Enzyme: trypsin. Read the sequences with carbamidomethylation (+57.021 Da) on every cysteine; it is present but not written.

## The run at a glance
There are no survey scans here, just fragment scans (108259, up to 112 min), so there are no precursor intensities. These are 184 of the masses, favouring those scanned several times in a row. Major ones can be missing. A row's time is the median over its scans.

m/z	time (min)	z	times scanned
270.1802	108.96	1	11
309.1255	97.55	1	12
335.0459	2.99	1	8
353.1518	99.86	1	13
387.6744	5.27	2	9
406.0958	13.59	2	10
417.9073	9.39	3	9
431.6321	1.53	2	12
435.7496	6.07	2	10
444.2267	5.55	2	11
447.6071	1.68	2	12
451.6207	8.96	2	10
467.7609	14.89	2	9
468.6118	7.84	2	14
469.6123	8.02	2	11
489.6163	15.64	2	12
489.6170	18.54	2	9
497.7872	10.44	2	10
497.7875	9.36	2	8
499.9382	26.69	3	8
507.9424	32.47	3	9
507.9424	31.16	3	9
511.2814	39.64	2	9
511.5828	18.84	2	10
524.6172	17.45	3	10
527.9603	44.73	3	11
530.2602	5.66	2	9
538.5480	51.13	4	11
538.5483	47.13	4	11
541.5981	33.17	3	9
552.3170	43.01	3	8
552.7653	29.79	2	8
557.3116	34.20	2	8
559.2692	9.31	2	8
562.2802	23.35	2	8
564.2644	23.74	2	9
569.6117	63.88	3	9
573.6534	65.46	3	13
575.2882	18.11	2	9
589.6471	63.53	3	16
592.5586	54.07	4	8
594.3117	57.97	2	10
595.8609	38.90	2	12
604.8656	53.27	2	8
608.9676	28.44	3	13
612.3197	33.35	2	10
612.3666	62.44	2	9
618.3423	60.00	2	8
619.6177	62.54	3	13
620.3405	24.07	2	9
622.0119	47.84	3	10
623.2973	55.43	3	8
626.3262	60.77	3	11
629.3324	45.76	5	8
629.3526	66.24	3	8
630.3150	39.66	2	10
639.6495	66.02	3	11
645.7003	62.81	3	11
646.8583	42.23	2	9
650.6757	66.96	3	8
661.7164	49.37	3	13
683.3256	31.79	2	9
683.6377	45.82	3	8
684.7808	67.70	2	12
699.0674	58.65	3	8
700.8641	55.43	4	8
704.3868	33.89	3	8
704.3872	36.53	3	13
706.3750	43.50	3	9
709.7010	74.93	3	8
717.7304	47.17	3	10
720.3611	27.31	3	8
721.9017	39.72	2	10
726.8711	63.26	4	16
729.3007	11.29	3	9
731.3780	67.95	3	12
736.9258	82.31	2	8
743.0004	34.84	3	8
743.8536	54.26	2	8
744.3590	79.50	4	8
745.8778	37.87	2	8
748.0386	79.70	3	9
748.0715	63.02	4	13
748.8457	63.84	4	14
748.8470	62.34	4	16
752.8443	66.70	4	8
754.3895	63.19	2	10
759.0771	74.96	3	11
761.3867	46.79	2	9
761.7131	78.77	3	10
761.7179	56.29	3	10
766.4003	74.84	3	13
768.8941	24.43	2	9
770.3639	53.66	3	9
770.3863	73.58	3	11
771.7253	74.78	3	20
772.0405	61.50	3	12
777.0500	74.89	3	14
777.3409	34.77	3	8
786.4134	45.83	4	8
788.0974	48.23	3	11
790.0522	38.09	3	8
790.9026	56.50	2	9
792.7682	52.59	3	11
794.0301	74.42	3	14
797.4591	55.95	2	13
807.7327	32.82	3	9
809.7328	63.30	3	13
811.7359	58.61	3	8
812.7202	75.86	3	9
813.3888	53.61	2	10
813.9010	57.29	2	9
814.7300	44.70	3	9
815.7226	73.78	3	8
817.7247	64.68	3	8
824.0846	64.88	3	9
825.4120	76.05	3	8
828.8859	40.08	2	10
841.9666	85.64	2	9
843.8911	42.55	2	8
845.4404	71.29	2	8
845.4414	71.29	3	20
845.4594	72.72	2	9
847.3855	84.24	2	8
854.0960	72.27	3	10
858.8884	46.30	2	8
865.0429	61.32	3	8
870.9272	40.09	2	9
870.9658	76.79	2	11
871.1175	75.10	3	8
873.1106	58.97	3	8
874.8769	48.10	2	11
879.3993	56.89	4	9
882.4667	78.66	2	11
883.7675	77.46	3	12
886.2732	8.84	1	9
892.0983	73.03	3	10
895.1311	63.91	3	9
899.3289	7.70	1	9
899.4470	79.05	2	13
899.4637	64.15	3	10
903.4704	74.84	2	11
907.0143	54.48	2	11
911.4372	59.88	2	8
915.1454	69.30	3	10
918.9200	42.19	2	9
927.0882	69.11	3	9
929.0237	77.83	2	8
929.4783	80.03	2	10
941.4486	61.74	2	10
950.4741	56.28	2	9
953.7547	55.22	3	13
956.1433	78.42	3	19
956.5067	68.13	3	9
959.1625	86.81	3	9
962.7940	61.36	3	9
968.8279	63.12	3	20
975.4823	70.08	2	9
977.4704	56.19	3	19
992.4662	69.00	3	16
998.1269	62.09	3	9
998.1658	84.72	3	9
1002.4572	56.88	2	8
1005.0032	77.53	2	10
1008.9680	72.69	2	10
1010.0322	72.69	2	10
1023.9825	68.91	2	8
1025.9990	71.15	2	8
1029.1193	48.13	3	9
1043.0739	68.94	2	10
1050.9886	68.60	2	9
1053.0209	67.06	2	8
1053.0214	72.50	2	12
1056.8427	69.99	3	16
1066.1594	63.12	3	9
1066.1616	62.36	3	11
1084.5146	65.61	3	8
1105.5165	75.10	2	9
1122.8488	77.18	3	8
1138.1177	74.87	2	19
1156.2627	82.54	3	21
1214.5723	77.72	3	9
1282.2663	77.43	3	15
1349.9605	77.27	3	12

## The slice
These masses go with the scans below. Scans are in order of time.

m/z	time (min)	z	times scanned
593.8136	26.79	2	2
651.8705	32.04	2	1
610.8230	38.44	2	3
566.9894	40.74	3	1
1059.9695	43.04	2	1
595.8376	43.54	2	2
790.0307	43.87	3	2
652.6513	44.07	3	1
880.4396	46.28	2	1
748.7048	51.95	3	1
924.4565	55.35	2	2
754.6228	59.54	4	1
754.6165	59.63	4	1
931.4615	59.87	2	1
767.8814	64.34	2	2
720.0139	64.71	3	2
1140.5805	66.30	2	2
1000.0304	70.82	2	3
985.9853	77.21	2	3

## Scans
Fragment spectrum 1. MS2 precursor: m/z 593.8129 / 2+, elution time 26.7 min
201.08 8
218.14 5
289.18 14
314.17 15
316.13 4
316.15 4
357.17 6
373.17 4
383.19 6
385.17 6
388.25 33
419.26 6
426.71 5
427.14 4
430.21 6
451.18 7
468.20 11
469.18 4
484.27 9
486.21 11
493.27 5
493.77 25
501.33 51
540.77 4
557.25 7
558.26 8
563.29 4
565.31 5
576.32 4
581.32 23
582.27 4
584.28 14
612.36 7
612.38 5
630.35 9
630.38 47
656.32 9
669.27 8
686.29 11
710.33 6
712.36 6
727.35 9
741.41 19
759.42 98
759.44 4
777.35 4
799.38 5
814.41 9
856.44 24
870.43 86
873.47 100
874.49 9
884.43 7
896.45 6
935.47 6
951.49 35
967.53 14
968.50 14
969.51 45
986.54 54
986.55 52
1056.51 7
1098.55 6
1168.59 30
Peaks accounted for: b2 (201.08); y2 (218.14); y3 (289.18); b3 (314.17); int ELN (357.17); y4 (388.25); int ELNE (486.21); y9 2+ (493.77); y5 (501.33); b5 (557.25); y6-H2O (612.38); y6 (630.38); b6-NH3 (669.27); b6 (686.29); y7-H2O (741.41); y7 (759.42); b7 (799.38); y8-NH3 (856.44); y8 (873.47); b9-H2O (951.49); b9 (969.51); y9 (986.55); y10-NH3 (1098.55)
Top candidate: AELNEELVAAK
ID confidence: firm

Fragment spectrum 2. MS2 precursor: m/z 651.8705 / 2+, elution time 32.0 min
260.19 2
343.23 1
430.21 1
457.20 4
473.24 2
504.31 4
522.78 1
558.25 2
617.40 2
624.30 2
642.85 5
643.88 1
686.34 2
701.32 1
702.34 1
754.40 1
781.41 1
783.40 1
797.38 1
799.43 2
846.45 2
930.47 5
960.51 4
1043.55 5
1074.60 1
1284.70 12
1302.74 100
Peaks accounted for: y2 (260.19); b3 (343.23); y4 (504.31); y5 (617.40); b6 (686.34); b7-H2O (781.41); b7 (799.43); y7 (846.45); b8 (930.47); y8 (960.51); b9 (1043.55); precursor (1302.74)
Top candidate: KTLNNDIMLIK
ID confidence: firm

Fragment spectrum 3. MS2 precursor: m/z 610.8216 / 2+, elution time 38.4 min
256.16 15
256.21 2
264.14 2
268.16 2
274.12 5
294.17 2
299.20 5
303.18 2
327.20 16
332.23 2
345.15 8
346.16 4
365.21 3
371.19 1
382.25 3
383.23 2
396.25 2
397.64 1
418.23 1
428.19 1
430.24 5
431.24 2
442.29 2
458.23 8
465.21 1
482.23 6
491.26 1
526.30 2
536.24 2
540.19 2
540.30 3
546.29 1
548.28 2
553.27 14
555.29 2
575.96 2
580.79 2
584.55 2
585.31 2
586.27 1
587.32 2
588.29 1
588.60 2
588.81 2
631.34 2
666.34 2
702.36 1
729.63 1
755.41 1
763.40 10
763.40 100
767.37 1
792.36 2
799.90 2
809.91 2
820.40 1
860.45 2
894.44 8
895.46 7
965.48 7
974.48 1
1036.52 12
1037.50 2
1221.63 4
Peaks accounted for: b3 (256.16); int AAM (274.12); a4 (299.20); b4 (327.20); a5 (430.24); b5 (458.23); y4-NH3 (465.21); y4 (482.23); y5-NH3 (536.24); y5 (553.27); b6 (555.29); y6 (666.34); y7 (763.40); y8 (894.44); y9 (965.48); y10 (1036.52)
Top candidate: AIAAMPIAGSYR
ID confidence: firm

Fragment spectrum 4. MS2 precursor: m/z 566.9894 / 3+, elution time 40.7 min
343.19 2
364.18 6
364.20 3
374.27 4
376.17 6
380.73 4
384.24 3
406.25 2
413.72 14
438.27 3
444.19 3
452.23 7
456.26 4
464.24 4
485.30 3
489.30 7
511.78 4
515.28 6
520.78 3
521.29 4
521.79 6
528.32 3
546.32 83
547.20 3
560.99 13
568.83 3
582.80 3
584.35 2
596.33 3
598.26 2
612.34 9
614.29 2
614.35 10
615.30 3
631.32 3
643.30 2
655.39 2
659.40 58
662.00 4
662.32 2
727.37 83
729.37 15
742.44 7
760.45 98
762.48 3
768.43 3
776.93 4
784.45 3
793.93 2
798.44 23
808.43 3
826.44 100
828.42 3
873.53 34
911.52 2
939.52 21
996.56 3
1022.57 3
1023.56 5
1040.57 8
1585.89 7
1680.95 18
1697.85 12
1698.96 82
Peaks accounted for: int DKV (343.19); b6 2+ (364.18); y3 (374.27); y7 2+ (380.73); b3 (384.24); b7 2+ (413.72); y4 (489.30); b9-H2O 2+ (511.78); b9 2+ (520.78); y5-H2O (528.32); y5 (546.32); precursor-H2O 3+ (560.99); b10-NH3 2+ (568.83); a5 (584.35); b5 (612.34); y6 (659.40); b6 (727.37); y7-H2O (742.44); y7 (760.45); b14-NH3 2+ (768.43); b14 2+ (776.93); y14-H2O 2+ (784.45); a7 (798.44); b7-H2O (808.43); b7 (826.44); y8 (873.53); b8 (939.52); b9-H2O (1022.57); b9-NH3 (1023.56); b9 (1040.57); y14 (1585.89); precursor (1698.96)
Top candidate: INRVEDVLTLGDKVK
ID confidence: firm

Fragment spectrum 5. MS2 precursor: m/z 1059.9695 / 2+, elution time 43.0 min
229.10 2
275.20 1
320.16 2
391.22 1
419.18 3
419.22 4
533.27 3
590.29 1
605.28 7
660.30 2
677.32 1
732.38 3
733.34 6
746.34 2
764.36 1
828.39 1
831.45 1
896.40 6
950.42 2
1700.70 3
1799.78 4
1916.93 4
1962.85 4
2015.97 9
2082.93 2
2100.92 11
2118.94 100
Peaks accounted for: y3 (419.18); b5 (533.27); b6 (590.29); y5 (605.28); b7 (677.32); y6 (733.34); b8-H2O (746.34); b8 (764.36); y7 (896.40); b10 (950.42); precursor (2118.94)
Top candidate: [Carbamyl]-GLYVGGSSGECIYQSVEDR
ID confidence: good

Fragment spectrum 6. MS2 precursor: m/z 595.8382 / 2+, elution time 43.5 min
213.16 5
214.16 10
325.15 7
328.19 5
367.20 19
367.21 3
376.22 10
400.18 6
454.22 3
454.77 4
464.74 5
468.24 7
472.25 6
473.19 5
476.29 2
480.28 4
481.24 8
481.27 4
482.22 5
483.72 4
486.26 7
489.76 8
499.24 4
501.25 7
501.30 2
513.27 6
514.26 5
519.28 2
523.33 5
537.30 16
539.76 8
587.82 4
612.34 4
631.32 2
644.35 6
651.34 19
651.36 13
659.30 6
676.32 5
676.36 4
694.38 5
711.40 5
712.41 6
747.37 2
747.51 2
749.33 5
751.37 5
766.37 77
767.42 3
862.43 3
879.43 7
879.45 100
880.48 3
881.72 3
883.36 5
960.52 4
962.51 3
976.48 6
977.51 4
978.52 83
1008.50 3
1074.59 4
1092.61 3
Peaks accounted for: b2 (213.16); int VLD (328.19); y3 (367.20); int LDNG (400.18); y4 (480.28); y9-NH3 2+ (481.24); y9 2+ (489.76); y5 (537.30); y6 (651.34); b7-NH3 (694.38); b7 (711.40); y7 (766.37); y8-NH3 (862.43); y8 (879.45); y9-H2O (960.52); y9 (978.52); y10-NH3 (1074.59)
Top candidate: VLVLDNGIYGK
ID confidence: firm

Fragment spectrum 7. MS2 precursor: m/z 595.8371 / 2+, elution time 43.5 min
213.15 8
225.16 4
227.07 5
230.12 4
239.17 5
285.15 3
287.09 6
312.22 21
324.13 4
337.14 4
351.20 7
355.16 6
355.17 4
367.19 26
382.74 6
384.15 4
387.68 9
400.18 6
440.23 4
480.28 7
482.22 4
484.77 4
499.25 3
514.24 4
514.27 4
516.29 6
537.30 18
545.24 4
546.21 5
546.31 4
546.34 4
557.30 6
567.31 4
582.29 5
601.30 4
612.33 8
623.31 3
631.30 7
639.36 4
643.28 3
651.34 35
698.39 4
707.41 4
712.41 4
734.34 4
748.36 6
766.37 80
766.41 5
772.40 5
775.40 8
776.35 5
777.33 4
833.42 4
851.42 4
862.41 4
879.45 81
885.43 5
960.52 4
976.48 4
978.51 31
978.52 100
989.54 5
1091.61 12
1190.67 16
The same precursor as scan 6 and at about the same time. Recurring here: scan 6's y3, y4, y5, y6, y7, y8 and y9.
Peaks accounted for: b3 (312.22); y3 (367.19); int LDNG (400.18); y8 2+ (440.23); y4 (480.28); y5 (537.30); y10 2+ (546.31); y6 (651.34); y7-H2O (748.36); y7 (766.37); y8-NH3 (862.41); y8 (879.45); y9-H2O (960.52); y9 (978.52); y10 (1091.61); precursor (1190.67)
Top candidate: VLVLDNGIYGK
ID confidence: firm

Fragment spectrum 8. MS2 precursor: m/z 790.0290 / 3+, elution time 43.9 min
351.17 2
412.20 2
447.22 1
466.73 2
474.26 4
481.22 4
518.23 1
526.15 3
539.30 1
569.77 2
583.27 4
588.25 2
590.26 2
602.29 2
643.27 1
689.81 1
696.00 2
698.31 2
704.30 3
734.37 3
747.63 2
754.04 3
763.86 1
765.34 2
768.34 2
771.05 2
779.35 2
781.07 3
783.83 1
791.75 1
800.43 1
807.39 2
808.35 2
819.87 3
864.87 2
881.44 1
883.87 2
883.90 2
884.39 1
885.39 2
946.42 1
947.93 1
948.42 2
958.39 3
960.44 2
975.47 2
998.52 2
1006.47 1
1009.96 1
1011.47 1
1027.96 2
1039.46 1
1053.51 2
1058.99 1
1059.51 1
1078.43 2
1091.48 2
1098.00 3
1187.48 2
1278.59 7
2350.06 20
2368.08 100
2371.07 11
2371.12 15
Peaks accounted for: y4 (474.26); b10 2+ (583.27); y10 2+ (602.29); y13-NH3 2+ (765.34); b14 2+ (819.87); b15 2+ (883.90); b16 2+ (947.93); y8 (975.47); y18 2+ (1058.99); b11 (1278.59); precursor (2368.08)
Top candidate: NHVEARDDEVIDNMQQALDR
ID confidence: tentative

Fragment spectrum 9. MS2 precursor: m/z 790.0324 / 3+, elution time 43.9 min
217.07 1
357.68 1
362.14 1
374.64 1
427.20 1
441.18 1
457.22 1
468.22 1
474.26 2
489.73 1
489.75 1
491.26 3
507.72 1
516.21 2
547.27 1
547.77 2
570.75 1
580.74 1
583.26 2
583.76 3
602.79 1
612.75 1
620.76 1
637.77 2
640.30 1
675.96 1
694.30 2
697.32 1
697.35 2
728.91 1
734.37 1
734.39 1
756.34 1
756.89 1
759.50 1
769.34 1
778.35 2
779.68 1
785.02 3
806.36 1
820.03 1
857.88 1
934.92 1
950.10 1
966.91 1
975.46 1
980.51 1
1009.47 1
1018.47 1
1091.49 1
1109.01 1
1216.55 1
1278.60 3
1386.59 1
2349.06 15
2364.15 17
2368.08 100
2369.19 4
Peaks accounted for: y4 (474.26); b10 2+ (583.26); b10 2+ 13C (583.76); b12 2+ (697.32); y8 (975.46); y17 2+ (1009.47); b11 (1278.60); precursor (2368.08)
Top candidate: NHVEARDDEVIDNMQQALDR
ID confidence: fair

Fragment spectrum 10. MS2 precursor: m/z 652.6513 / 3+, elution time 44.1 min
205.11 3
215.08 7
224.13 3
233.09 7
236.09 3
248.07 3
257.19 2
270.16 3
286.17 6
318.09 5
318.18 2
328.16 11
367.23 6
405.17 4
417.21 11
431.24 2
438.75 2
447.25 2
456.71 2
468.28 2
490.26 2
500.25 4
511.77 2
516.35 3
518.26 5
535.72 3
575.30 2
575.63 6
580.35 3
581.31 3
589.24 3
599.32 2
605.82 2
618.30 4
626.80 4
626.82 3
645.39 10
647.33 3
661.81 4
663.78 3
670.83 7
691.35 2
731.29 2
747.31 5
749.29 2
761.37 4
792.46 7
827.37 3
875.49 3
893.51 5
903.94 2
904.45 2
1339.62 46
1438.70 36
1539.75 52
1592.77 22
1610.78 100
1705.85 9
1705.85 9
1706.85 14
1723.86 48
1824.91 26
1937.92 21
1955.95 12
Peaks accounted for: b2-H2O (215.08); int SDD (318.09); a3 (318.18); b3-H2O (328.16); int FEQ (405.17); b4 (417.21); y7-NH3 2+ (438.75); y7 2+ (447.25); b5-H2O (500.25); y8 2+ (511.77); y4 (516.35); b5 (518.26); b6-H2O (599.32); y10-NH3 2+ (618.30); y10 2+ (626.82); y5 (645.39); y11-NH3 2+ (661.81); y13-H2O 2+ (761.37); y6 (792.46); y7-H2O (875.49); y7 (893.51); y16-H2O 2+ (903.94); y16-NH3 2+ (904.45); y11 (1339.62); y12 (1438.70); y13 (1539.75); y14-H2O (1592.77); y14 (1610.78); y15-H2O (1705.85); y15-NH3 (1706.85); y15 (1723.86); y16 (1824.91); precursor (1955.95)
Top candidate: MTIATVSDDETFEQIKK
ID confidence: firm

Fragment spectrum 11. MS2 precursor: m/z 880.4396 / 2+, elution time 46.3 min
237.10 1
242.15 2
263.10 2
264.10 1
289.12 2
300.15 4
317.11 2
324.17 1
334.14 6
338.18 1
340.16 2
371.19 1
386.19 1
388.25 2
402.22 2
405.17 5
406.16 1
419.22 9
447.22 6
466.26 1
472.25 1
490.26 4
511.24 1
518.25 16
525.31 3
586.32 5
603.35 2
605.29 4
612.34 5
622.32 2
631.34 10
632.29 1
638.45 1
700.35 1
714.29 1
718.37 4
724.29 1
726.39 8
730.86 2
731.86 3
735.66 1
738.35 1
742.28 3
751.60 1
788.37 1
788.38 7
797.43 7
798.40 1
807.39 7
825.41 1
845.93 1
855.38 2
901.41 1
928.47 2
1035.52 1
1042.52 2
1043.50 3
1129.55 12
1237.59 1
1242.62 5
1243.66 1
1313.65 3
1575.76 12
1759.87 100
Peaks accounted for: int DFA (334.14); int SHI (338.18); y3 (388.25); a4 (419.22); b4 (447.22); a5 (490.26); b5 (518.25); y4 (525.31); a6 (603.35); y5 (612.34); b6 (631.34); b7-H2O (700.35); b7 (718.37); y6 (726.39); y13 2+ (730.86); y14 2+ (788.38); y7 (797.43); b15-H2O 2+ (798.40); b15 2+ (807.39); y8 (928.47); y9 (1042.52); y10 (1129.55); y11 (1242.62); y12 (1313.65); y14 (1575.76); precursor (1759.87)
Top candidate: AIDFALSNMANSHIQK
ID confidence: firm

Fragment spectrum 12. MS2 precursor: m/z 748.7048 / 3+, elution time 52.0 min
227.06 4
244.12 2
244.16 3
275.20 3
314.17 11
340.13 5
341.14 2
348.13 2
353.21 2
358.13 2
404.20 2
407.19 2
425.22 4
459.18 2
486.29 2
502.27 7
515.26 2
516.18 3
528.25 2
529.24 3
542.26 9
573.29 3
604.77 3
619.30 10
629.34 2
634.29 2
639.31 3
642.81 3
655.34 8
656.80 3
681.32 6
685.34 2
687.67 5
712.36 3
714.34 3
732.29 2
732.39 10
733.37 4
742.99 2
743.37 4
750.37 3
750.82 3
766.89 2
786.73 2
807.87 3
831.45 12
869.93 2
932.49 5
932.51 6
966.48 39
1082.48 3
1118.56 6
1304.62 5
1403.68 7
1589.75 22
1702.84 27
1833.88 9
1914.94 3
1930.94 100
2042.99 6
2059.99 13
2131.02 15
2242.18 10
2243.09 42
Peaks accounted for: y4-H2O 2+ (244.12); y2 (275.20); b3 (314.17); y9 2+ (502.27); b5 (542.26); y5 (619.30); b6 (655.34); b7 (712.36); y6 (732.39); y14 2+ (766.89); y7 (831.45); y8 (932.51); y10 (1118.56); y12 (1304.62); y13 (1403.68); y15 (1589.75); y16 (1702.84); y17 (1833.88); y18 (1930.94); y19-NH3 (2042.99); y19 (2059.99); y20 (2131.02)
Top candidate: IAEPMLGEVGEDATVINDDKK
ID confidence: firm

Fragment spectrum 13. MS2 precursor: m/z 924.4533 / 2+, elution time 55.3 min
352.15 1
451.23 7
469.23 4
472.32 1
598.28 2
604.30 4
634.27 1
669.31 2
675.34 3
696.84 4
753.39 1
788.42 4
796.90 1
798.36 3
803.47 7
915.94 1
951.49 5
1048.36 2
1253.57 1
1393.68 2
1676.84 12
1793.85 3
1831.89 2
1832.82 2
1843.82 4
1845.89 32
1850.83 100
Peaks accounted for: b5-H2O (451.23); b5 (469.23); b6 (598.28); y6 (604.30); b7 (669.31); y7 (675.34); y8 (788.42); b8 (798.36); precursor-NH3 2+ (915.94); y9 (951.49); y16 (1676.84)
Top candidate: GNPTVEAEVYLADGTVGR
ID confidence: firm

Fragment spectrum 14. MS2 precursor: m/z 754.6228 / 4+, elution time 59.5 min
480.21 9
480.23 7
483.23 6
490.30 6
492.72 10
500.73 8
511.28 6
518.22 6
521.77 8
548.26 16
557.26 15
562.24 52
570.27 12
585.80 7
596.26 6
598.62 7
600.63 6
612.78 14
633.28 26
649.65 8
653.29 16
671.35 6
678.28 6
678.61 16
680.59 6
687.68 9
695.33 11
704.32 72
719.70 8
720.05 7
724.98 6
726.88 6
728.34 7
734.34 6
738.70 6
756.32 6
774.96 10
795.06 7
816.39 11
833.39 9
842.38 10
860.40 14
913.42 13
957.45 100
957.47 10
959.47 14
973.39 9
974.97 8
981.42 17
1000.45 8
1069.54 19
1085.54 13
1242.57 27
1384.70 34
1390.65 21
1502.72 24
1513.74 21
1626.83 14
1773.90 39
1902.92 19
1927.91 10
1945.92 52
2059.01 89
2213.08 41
Peaks accounted for: b11 2+ (500.73); b12-H2O 2+ (548.26); b12 2+ (557.26); y5 (562.24); b5 (570.27); b13-H2O 2+ (612.78); y6 (633.28); b14 2+ (695.33); y7 (704.32); b7 (728.34); b24 3+ (795.06); b16 2+ (816.39); b9 (842.38); y9 (860.40); b10 (913.42); y10 (957.47); b11 (1000.45); b21-H2O 2+ (1069.54); b13 (1242.57); y14 (1384.70); b15 (1502.72); y15 (1513.74); y16 (1626.83); y17 (1773.90); y18 (1902.92); b19-H2O (1927.91); b19 (1945.92); b20 (2059.01); b22 (2213.08)
Top candidate: MTHISTGGGASLEFLEGKELPGVAAANDKD
ID confidence: firm

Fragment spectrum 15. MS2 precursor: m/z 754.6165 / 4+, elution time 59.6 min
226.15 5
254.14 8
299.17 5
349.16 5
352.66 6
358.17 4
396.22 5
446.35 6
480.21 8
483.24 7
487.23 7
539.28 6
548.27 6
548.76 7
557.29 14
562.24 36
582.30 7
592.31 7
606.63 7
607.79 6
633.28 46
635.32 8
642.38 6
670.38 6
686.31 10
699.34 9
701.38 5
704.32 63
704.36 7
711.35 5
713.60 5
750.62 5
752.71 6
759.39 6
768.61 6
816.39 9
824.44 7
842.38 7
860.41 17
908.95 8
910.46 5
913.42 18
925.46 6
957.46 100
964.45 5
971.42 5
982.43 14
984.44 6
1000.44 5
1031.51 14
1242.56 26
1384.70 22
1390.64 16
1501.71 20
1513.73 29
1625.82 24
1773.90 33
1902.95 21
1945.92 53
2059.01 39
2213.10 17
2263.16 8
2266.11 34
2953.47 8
Same precursor as scan 14 and at about the same time. Recurring here: that scan's y6, y7, y9, y10, y14, y15, y17 and y18.
Peaks accounted for: y7 2+ (352.66); int PGVAA (396.22); b4 (483.24); b12-H2O 2+ (548.27); y5 (562.24); y6 (633.28); y7-H2O (686.31); y7 (704.32); b16 2+ (816.39); b9 (842.38); y9 (860.41); b18 2+ (908.95); b10 (913.42); y10 (957.46); b19-H2O 2+ (964.45); b11-H2O (982.43); b11 (1000.44); b13 (1242.56); y14 (1384.70); y15 (1513.73); y17 (1773.90); y18 (1902.95); b19 (1945.92); b20 (2059.01); b22 (2213.10)
Top candidate: MTHISTGGGASLEFLEGKELPGVAAANDKD
ID confidence: firm

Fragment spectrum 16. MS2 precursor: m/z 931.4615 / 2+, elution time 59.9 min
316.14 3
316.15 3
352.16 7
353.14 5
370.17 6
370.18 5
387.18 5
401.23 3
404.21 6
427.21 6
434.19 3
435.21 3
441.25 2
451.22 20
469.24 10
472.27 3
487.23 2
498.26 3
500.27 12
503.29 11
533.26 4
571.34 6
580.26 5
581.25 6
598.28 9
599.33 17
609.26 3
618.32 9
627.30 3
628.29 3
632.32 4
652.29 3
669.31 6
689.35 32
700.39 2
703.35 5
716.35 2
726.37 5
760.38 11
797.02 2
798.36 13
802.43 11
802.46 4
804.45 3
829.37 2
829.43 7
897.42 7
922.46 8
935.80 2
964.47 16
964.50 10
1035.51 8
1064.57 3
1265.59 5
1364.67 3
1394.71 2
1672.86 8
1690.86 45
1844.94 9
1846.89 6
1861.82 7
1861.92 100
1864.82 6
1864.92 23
Peaks accounted for: b4-H2O (352.16); b4-NH3 (353.14); b4 (370.17); b5-H2O (451.22); b5 (469.24); y5 (503.29); b6-H2O (580.26); b6-NH3 (581.25); b6 (598.28); y6 (618.32); int PTVEAE (627.30); b7-NH3 (652.29); b7 (669.31); y7 (689.35); b8 (798.36); y8 (802.43); b9 (897.42); precursor-H2O 2+ (922.46); y10 (1064.57); y16-H2O (1672.86); y16 (1690.86); precursor (1861.92)
Top candidate: GNPTVEAEVYLADGTVGR[Methyl]
ID confidence: tentative
Lower-ranked matches: GNPTVEAEVYLAD[Methyl]GTVGR (tentative)

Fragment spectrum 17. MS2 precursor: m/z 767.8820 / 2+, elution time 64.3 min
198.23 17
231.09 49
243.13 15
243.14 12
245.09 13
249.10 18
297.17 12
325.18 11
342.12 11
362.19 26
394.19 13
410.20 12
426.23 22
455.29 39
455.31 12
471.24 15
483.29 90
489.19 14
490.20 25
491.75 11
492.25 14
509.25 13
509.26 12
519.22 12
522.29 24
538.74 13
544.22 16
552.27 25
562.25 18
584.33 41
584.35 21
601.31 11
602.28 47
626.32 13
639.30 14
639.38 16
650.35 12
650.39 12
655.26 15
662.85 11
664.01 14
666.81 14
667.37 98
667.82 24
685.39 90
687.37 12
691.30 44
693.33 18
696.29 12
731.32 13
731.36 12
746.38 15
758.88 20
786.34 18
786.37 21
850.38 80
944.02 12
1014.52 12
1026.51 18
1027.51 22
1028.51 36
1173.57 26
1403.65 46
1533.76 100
Peaks accounted for: y3 (362.19); b5 (483.29); y4 (509.26); b6 (584.35); int PDEFI (602.28); b7-H2O (667.37); b7 (685.39); int PDEFIE (731.32); precursor-H2O 2+ (758.88); y7 (850.38); b10 (1026.51); b10 13C (1027.51); b11 (1173.57); y13-H2O (1403.65)
Top candidate: LAQGITTPDEFIET
ID confidence: fair

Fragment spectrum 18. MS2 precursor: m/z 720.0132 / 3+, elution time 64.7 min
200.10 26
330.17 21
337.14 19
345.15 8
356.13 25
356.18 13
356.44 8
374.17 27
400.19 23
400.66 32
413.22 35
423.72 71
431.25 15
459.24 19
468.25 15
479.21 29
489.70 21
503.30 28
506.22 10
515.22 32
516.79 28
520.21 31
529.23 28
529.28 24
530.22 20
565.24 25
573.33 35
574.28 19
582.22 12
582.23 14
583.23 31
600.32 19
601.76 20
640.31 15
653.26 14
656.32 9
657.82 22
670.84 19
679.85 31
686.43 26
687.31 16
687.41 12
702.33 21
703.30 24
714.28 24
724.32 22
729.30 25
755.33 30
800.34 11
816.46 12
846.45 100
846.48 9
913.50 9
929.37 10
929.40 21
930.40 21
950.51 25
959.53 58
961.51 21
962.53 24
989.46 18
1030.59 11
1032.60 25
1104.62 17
Peaks accounted for: y8 2+ (423.72); y4 (431.25); b9-H2O 2+ (520.21); b9 2+ (529.23); y6 (573.33); b5 (582.23); y13-H2O 2+ (670.84); y13 2+ (679.85); y7 (686.43); b6 (729.30); b7 (800.34); y8 (846.45); y9 (959.53); y10 (1030.59)
Top candidate: HMSPEFAQEAALCLAANGIK
ID confidence: firm

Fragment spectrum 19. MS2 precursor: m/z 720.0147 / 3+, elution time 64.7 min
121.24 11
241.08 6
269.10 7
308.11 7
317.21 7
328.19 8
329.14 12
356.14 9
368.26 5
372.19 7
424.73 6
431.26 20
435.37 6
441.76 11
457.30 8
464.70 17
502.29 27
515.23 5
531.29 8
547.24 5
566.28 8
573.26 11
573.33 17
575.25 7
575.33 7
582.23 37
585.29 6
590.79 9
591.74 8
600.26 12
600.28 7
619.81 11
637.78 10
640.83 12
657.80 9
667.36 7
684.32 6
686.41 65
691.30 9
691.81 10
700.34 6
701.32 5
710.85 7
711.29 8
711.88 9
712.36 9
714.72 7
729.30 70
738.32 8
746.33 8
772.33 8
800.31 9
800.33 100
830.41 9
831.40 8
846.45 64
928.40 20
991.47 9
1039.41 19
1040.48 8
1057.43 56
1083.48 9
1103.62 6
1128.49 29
Same precursor as scan 18 and at about the same time. The peaks in common include scan 18's b5, b6, b7, y4, y6 and y8.
Peaks accounted for: b2 (269.10); y3 (317.21); int AQE (329.14); b3 (356.14); y4 (431.26); b8 2+ (464.70); y5 (502.29); int PEFAQ (573.26); y6 (573.33); b5 (582.23); b11-NH3 2+ (591.74); b11 2+ (600.26); y7 (686.41); b6-H2O (711.29); b6 (729.30); a7 (772.33); b7 (800.33); y8 (846.45); b8 (928.40); b9-H2O (1039.41); b9 (1057.43); b10 (1128.49)
Top candidate: HMSPEFAQEAALCLAANGIK
ID confidence: firm

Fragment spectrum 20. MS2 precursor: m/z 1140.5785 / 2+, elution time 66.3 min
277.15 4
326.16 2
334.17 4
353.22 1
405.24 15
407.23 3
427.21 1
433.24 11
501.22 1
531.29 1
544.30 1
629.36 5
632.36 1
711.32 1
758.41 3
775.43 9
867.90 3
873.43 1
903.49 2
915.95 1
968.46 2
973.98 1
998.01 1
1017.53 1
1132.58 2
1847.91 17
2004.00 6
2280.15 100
Peaks accounted for: b2 (277.15); b3 (334.17); y3 (407.23); b4 (433.24); b6 (629.36); b7 (758.41); y7 (775.43); b8 (873.43); y8 (903.49); y16-NH3 2+ (915.95); y9 (1017.53); y16 (1847.91); y18 (2004.00); precursor (2280.15)
Top candidate: YIGVPVEDINYNQPASLPYK
ID confidence: firm

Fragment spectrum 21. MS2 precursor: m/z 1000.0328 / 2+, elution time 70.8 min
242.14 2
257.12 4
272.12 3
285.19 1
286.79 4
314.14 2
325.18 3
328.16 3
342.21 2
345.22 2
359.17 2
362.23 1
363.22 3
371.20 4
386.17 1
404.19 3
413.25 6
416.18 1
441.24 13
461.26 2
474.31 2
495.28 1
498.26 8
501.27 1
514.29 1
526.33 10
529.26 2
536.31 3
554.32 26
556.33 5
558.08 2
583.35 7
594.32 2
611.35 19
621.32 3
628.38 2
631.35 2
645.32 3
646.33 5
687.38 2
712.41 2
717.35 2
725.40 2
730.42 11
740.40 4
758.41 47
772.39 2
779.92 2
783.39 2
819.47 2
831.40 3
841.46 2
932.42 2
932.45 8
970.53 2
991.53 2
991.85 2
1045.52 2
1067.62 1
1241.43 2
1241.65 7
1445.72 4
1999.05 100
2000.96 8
Peaks accounted for: b4 (257.12); y3 (345.22); a6 (413.25); b6 (441.24); b7-H2O (536.31); b7 (554.32); a8 (583.35); b8 (611.35); y11 2+ (621.32); y6 (717.35); a9 (730.42); b9-H2O (740.40); b9 (758.41); y14 2+ (779.92); y7 (831.40); y8 (932.45); precursor-NH3 2+ (991.53); y9 (1045.52); b12 (1067.62); y11 (1241.65); y13 (1445.72); precursor (1999.05)
Top candidate: GAGAIALGFPVITNQEDVAR
ID confidence: firm

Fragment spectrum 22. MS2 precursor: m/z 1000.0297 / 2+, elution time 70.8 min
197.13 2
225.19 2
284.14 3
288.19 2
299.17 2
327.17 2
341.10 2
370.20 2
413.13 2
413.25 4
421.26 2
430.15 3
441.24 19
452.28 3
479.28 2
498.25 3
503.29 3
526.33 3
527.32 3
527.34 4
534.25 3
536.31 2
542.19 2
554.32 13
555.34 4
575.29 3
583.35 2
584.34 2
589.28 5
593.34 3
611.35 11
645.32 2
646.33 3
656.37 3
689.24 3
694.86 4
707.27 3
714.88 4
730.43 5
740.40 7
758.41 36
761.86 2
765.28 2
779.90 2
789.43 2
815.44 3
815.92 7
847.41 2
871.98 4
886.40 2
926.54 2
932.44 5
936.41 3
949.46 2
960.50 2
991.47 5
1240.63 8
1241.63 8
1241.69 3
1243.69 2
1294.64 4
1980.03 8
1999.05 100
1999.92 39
Same precursor as scan 21 and at about the same time. Shared peaks include scan 21's b6, b7, b8, b9, y8 and y11.
Peaks accounted for: a6 (413.25); b6 (441.24); b7-H2O (536.31); b7 (554.32); a8 (583.35); y5 (589.28); b8-H2O (593.34); b8 (611.35); y12 2+ (694.86); b9-H2O (740.40); b9 (758.41); y14 2+ (779.90); y15 2+ (815.44); y16 2+ (871.98); y8 (932.44); y11 (1241.63); precursor (1999.05)
Top candidate: GAGAIALGFPVITNQEDVAR
ID confidence: good

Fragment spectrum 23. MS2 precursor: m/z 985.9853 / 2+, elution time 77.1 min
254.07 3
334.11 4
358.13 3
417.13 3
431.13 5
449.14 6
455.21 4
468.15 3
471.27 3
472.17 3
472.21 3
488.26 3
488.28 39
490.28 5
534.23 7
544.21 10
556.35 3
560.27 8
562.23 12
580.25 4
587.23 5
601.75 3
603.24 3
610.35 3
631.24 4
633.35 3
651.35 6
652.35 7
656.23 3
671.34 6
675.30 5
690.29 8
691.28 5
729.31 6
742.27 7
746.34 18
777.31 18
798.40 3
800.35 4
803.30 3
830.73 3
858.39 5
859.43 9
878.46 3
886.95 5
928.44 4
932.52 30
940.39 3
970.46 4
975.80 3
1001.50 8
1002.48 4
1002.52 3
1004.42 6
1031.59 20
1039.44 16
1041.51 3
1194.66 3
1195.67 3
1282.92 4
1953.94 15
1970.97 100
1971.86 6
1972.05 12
Peaks accounted for: b4 (472.21); y6 (560.27); y7 (675.30); b7 (729.31); y8 (746.34); y9 (859.43); b9 (970.46); y11 (1001.50); b10 (1041.51)
Top candidate: AVDWDAAQLAALADDAAAGR
ID confidence: fair

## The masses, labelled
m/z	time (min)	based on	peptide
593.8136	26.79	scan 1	AELNEELVAAK
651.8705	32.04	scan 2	KTLNNDIMLIK
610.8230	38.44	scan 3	AIAAMPIAGSYR
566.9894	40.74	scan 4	INRVEDVLTLGDKVK
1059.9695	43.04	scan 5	[Carbamyl]-GLYVGGSSGECIYQSVEDR
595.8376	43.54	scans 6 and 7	VLVLDNGIYGK
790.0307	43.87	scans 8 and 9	NHVEARDDEVIDNMQQALDR (uncertain)
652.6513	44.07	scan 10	MTIATVSDDETFEQIKK
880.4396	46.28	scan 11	AIDFALSNMANSHIQK
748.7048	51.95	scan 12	IAEPMLGEVGEDATVINDDKK
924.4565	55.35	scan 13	GNPTVEAEVYLADGTVGR
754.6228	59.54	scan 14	MTHISTGGGASLEFLEGKELPGVAAANDKD
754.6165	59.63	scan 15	MTHISTGGGASLEFLEGKELPGVAAANDKD
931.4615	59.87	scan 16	GNPTVEAEVYLADGTVGR[Methyl] (site uncertain)
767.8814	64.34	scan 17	LAQGITTPDEFIET (uncertain)
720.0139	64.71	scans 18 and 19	HMSPEFAQEAALCLAANGIK
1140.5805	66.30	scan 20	YIGVPVEDINYNQPASLPYK
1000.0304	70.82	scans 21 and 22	GAGAIALGFPVITNQEDVAR
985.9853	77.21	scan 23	AVDWDAAQLAALADDAAAGR (uncertain)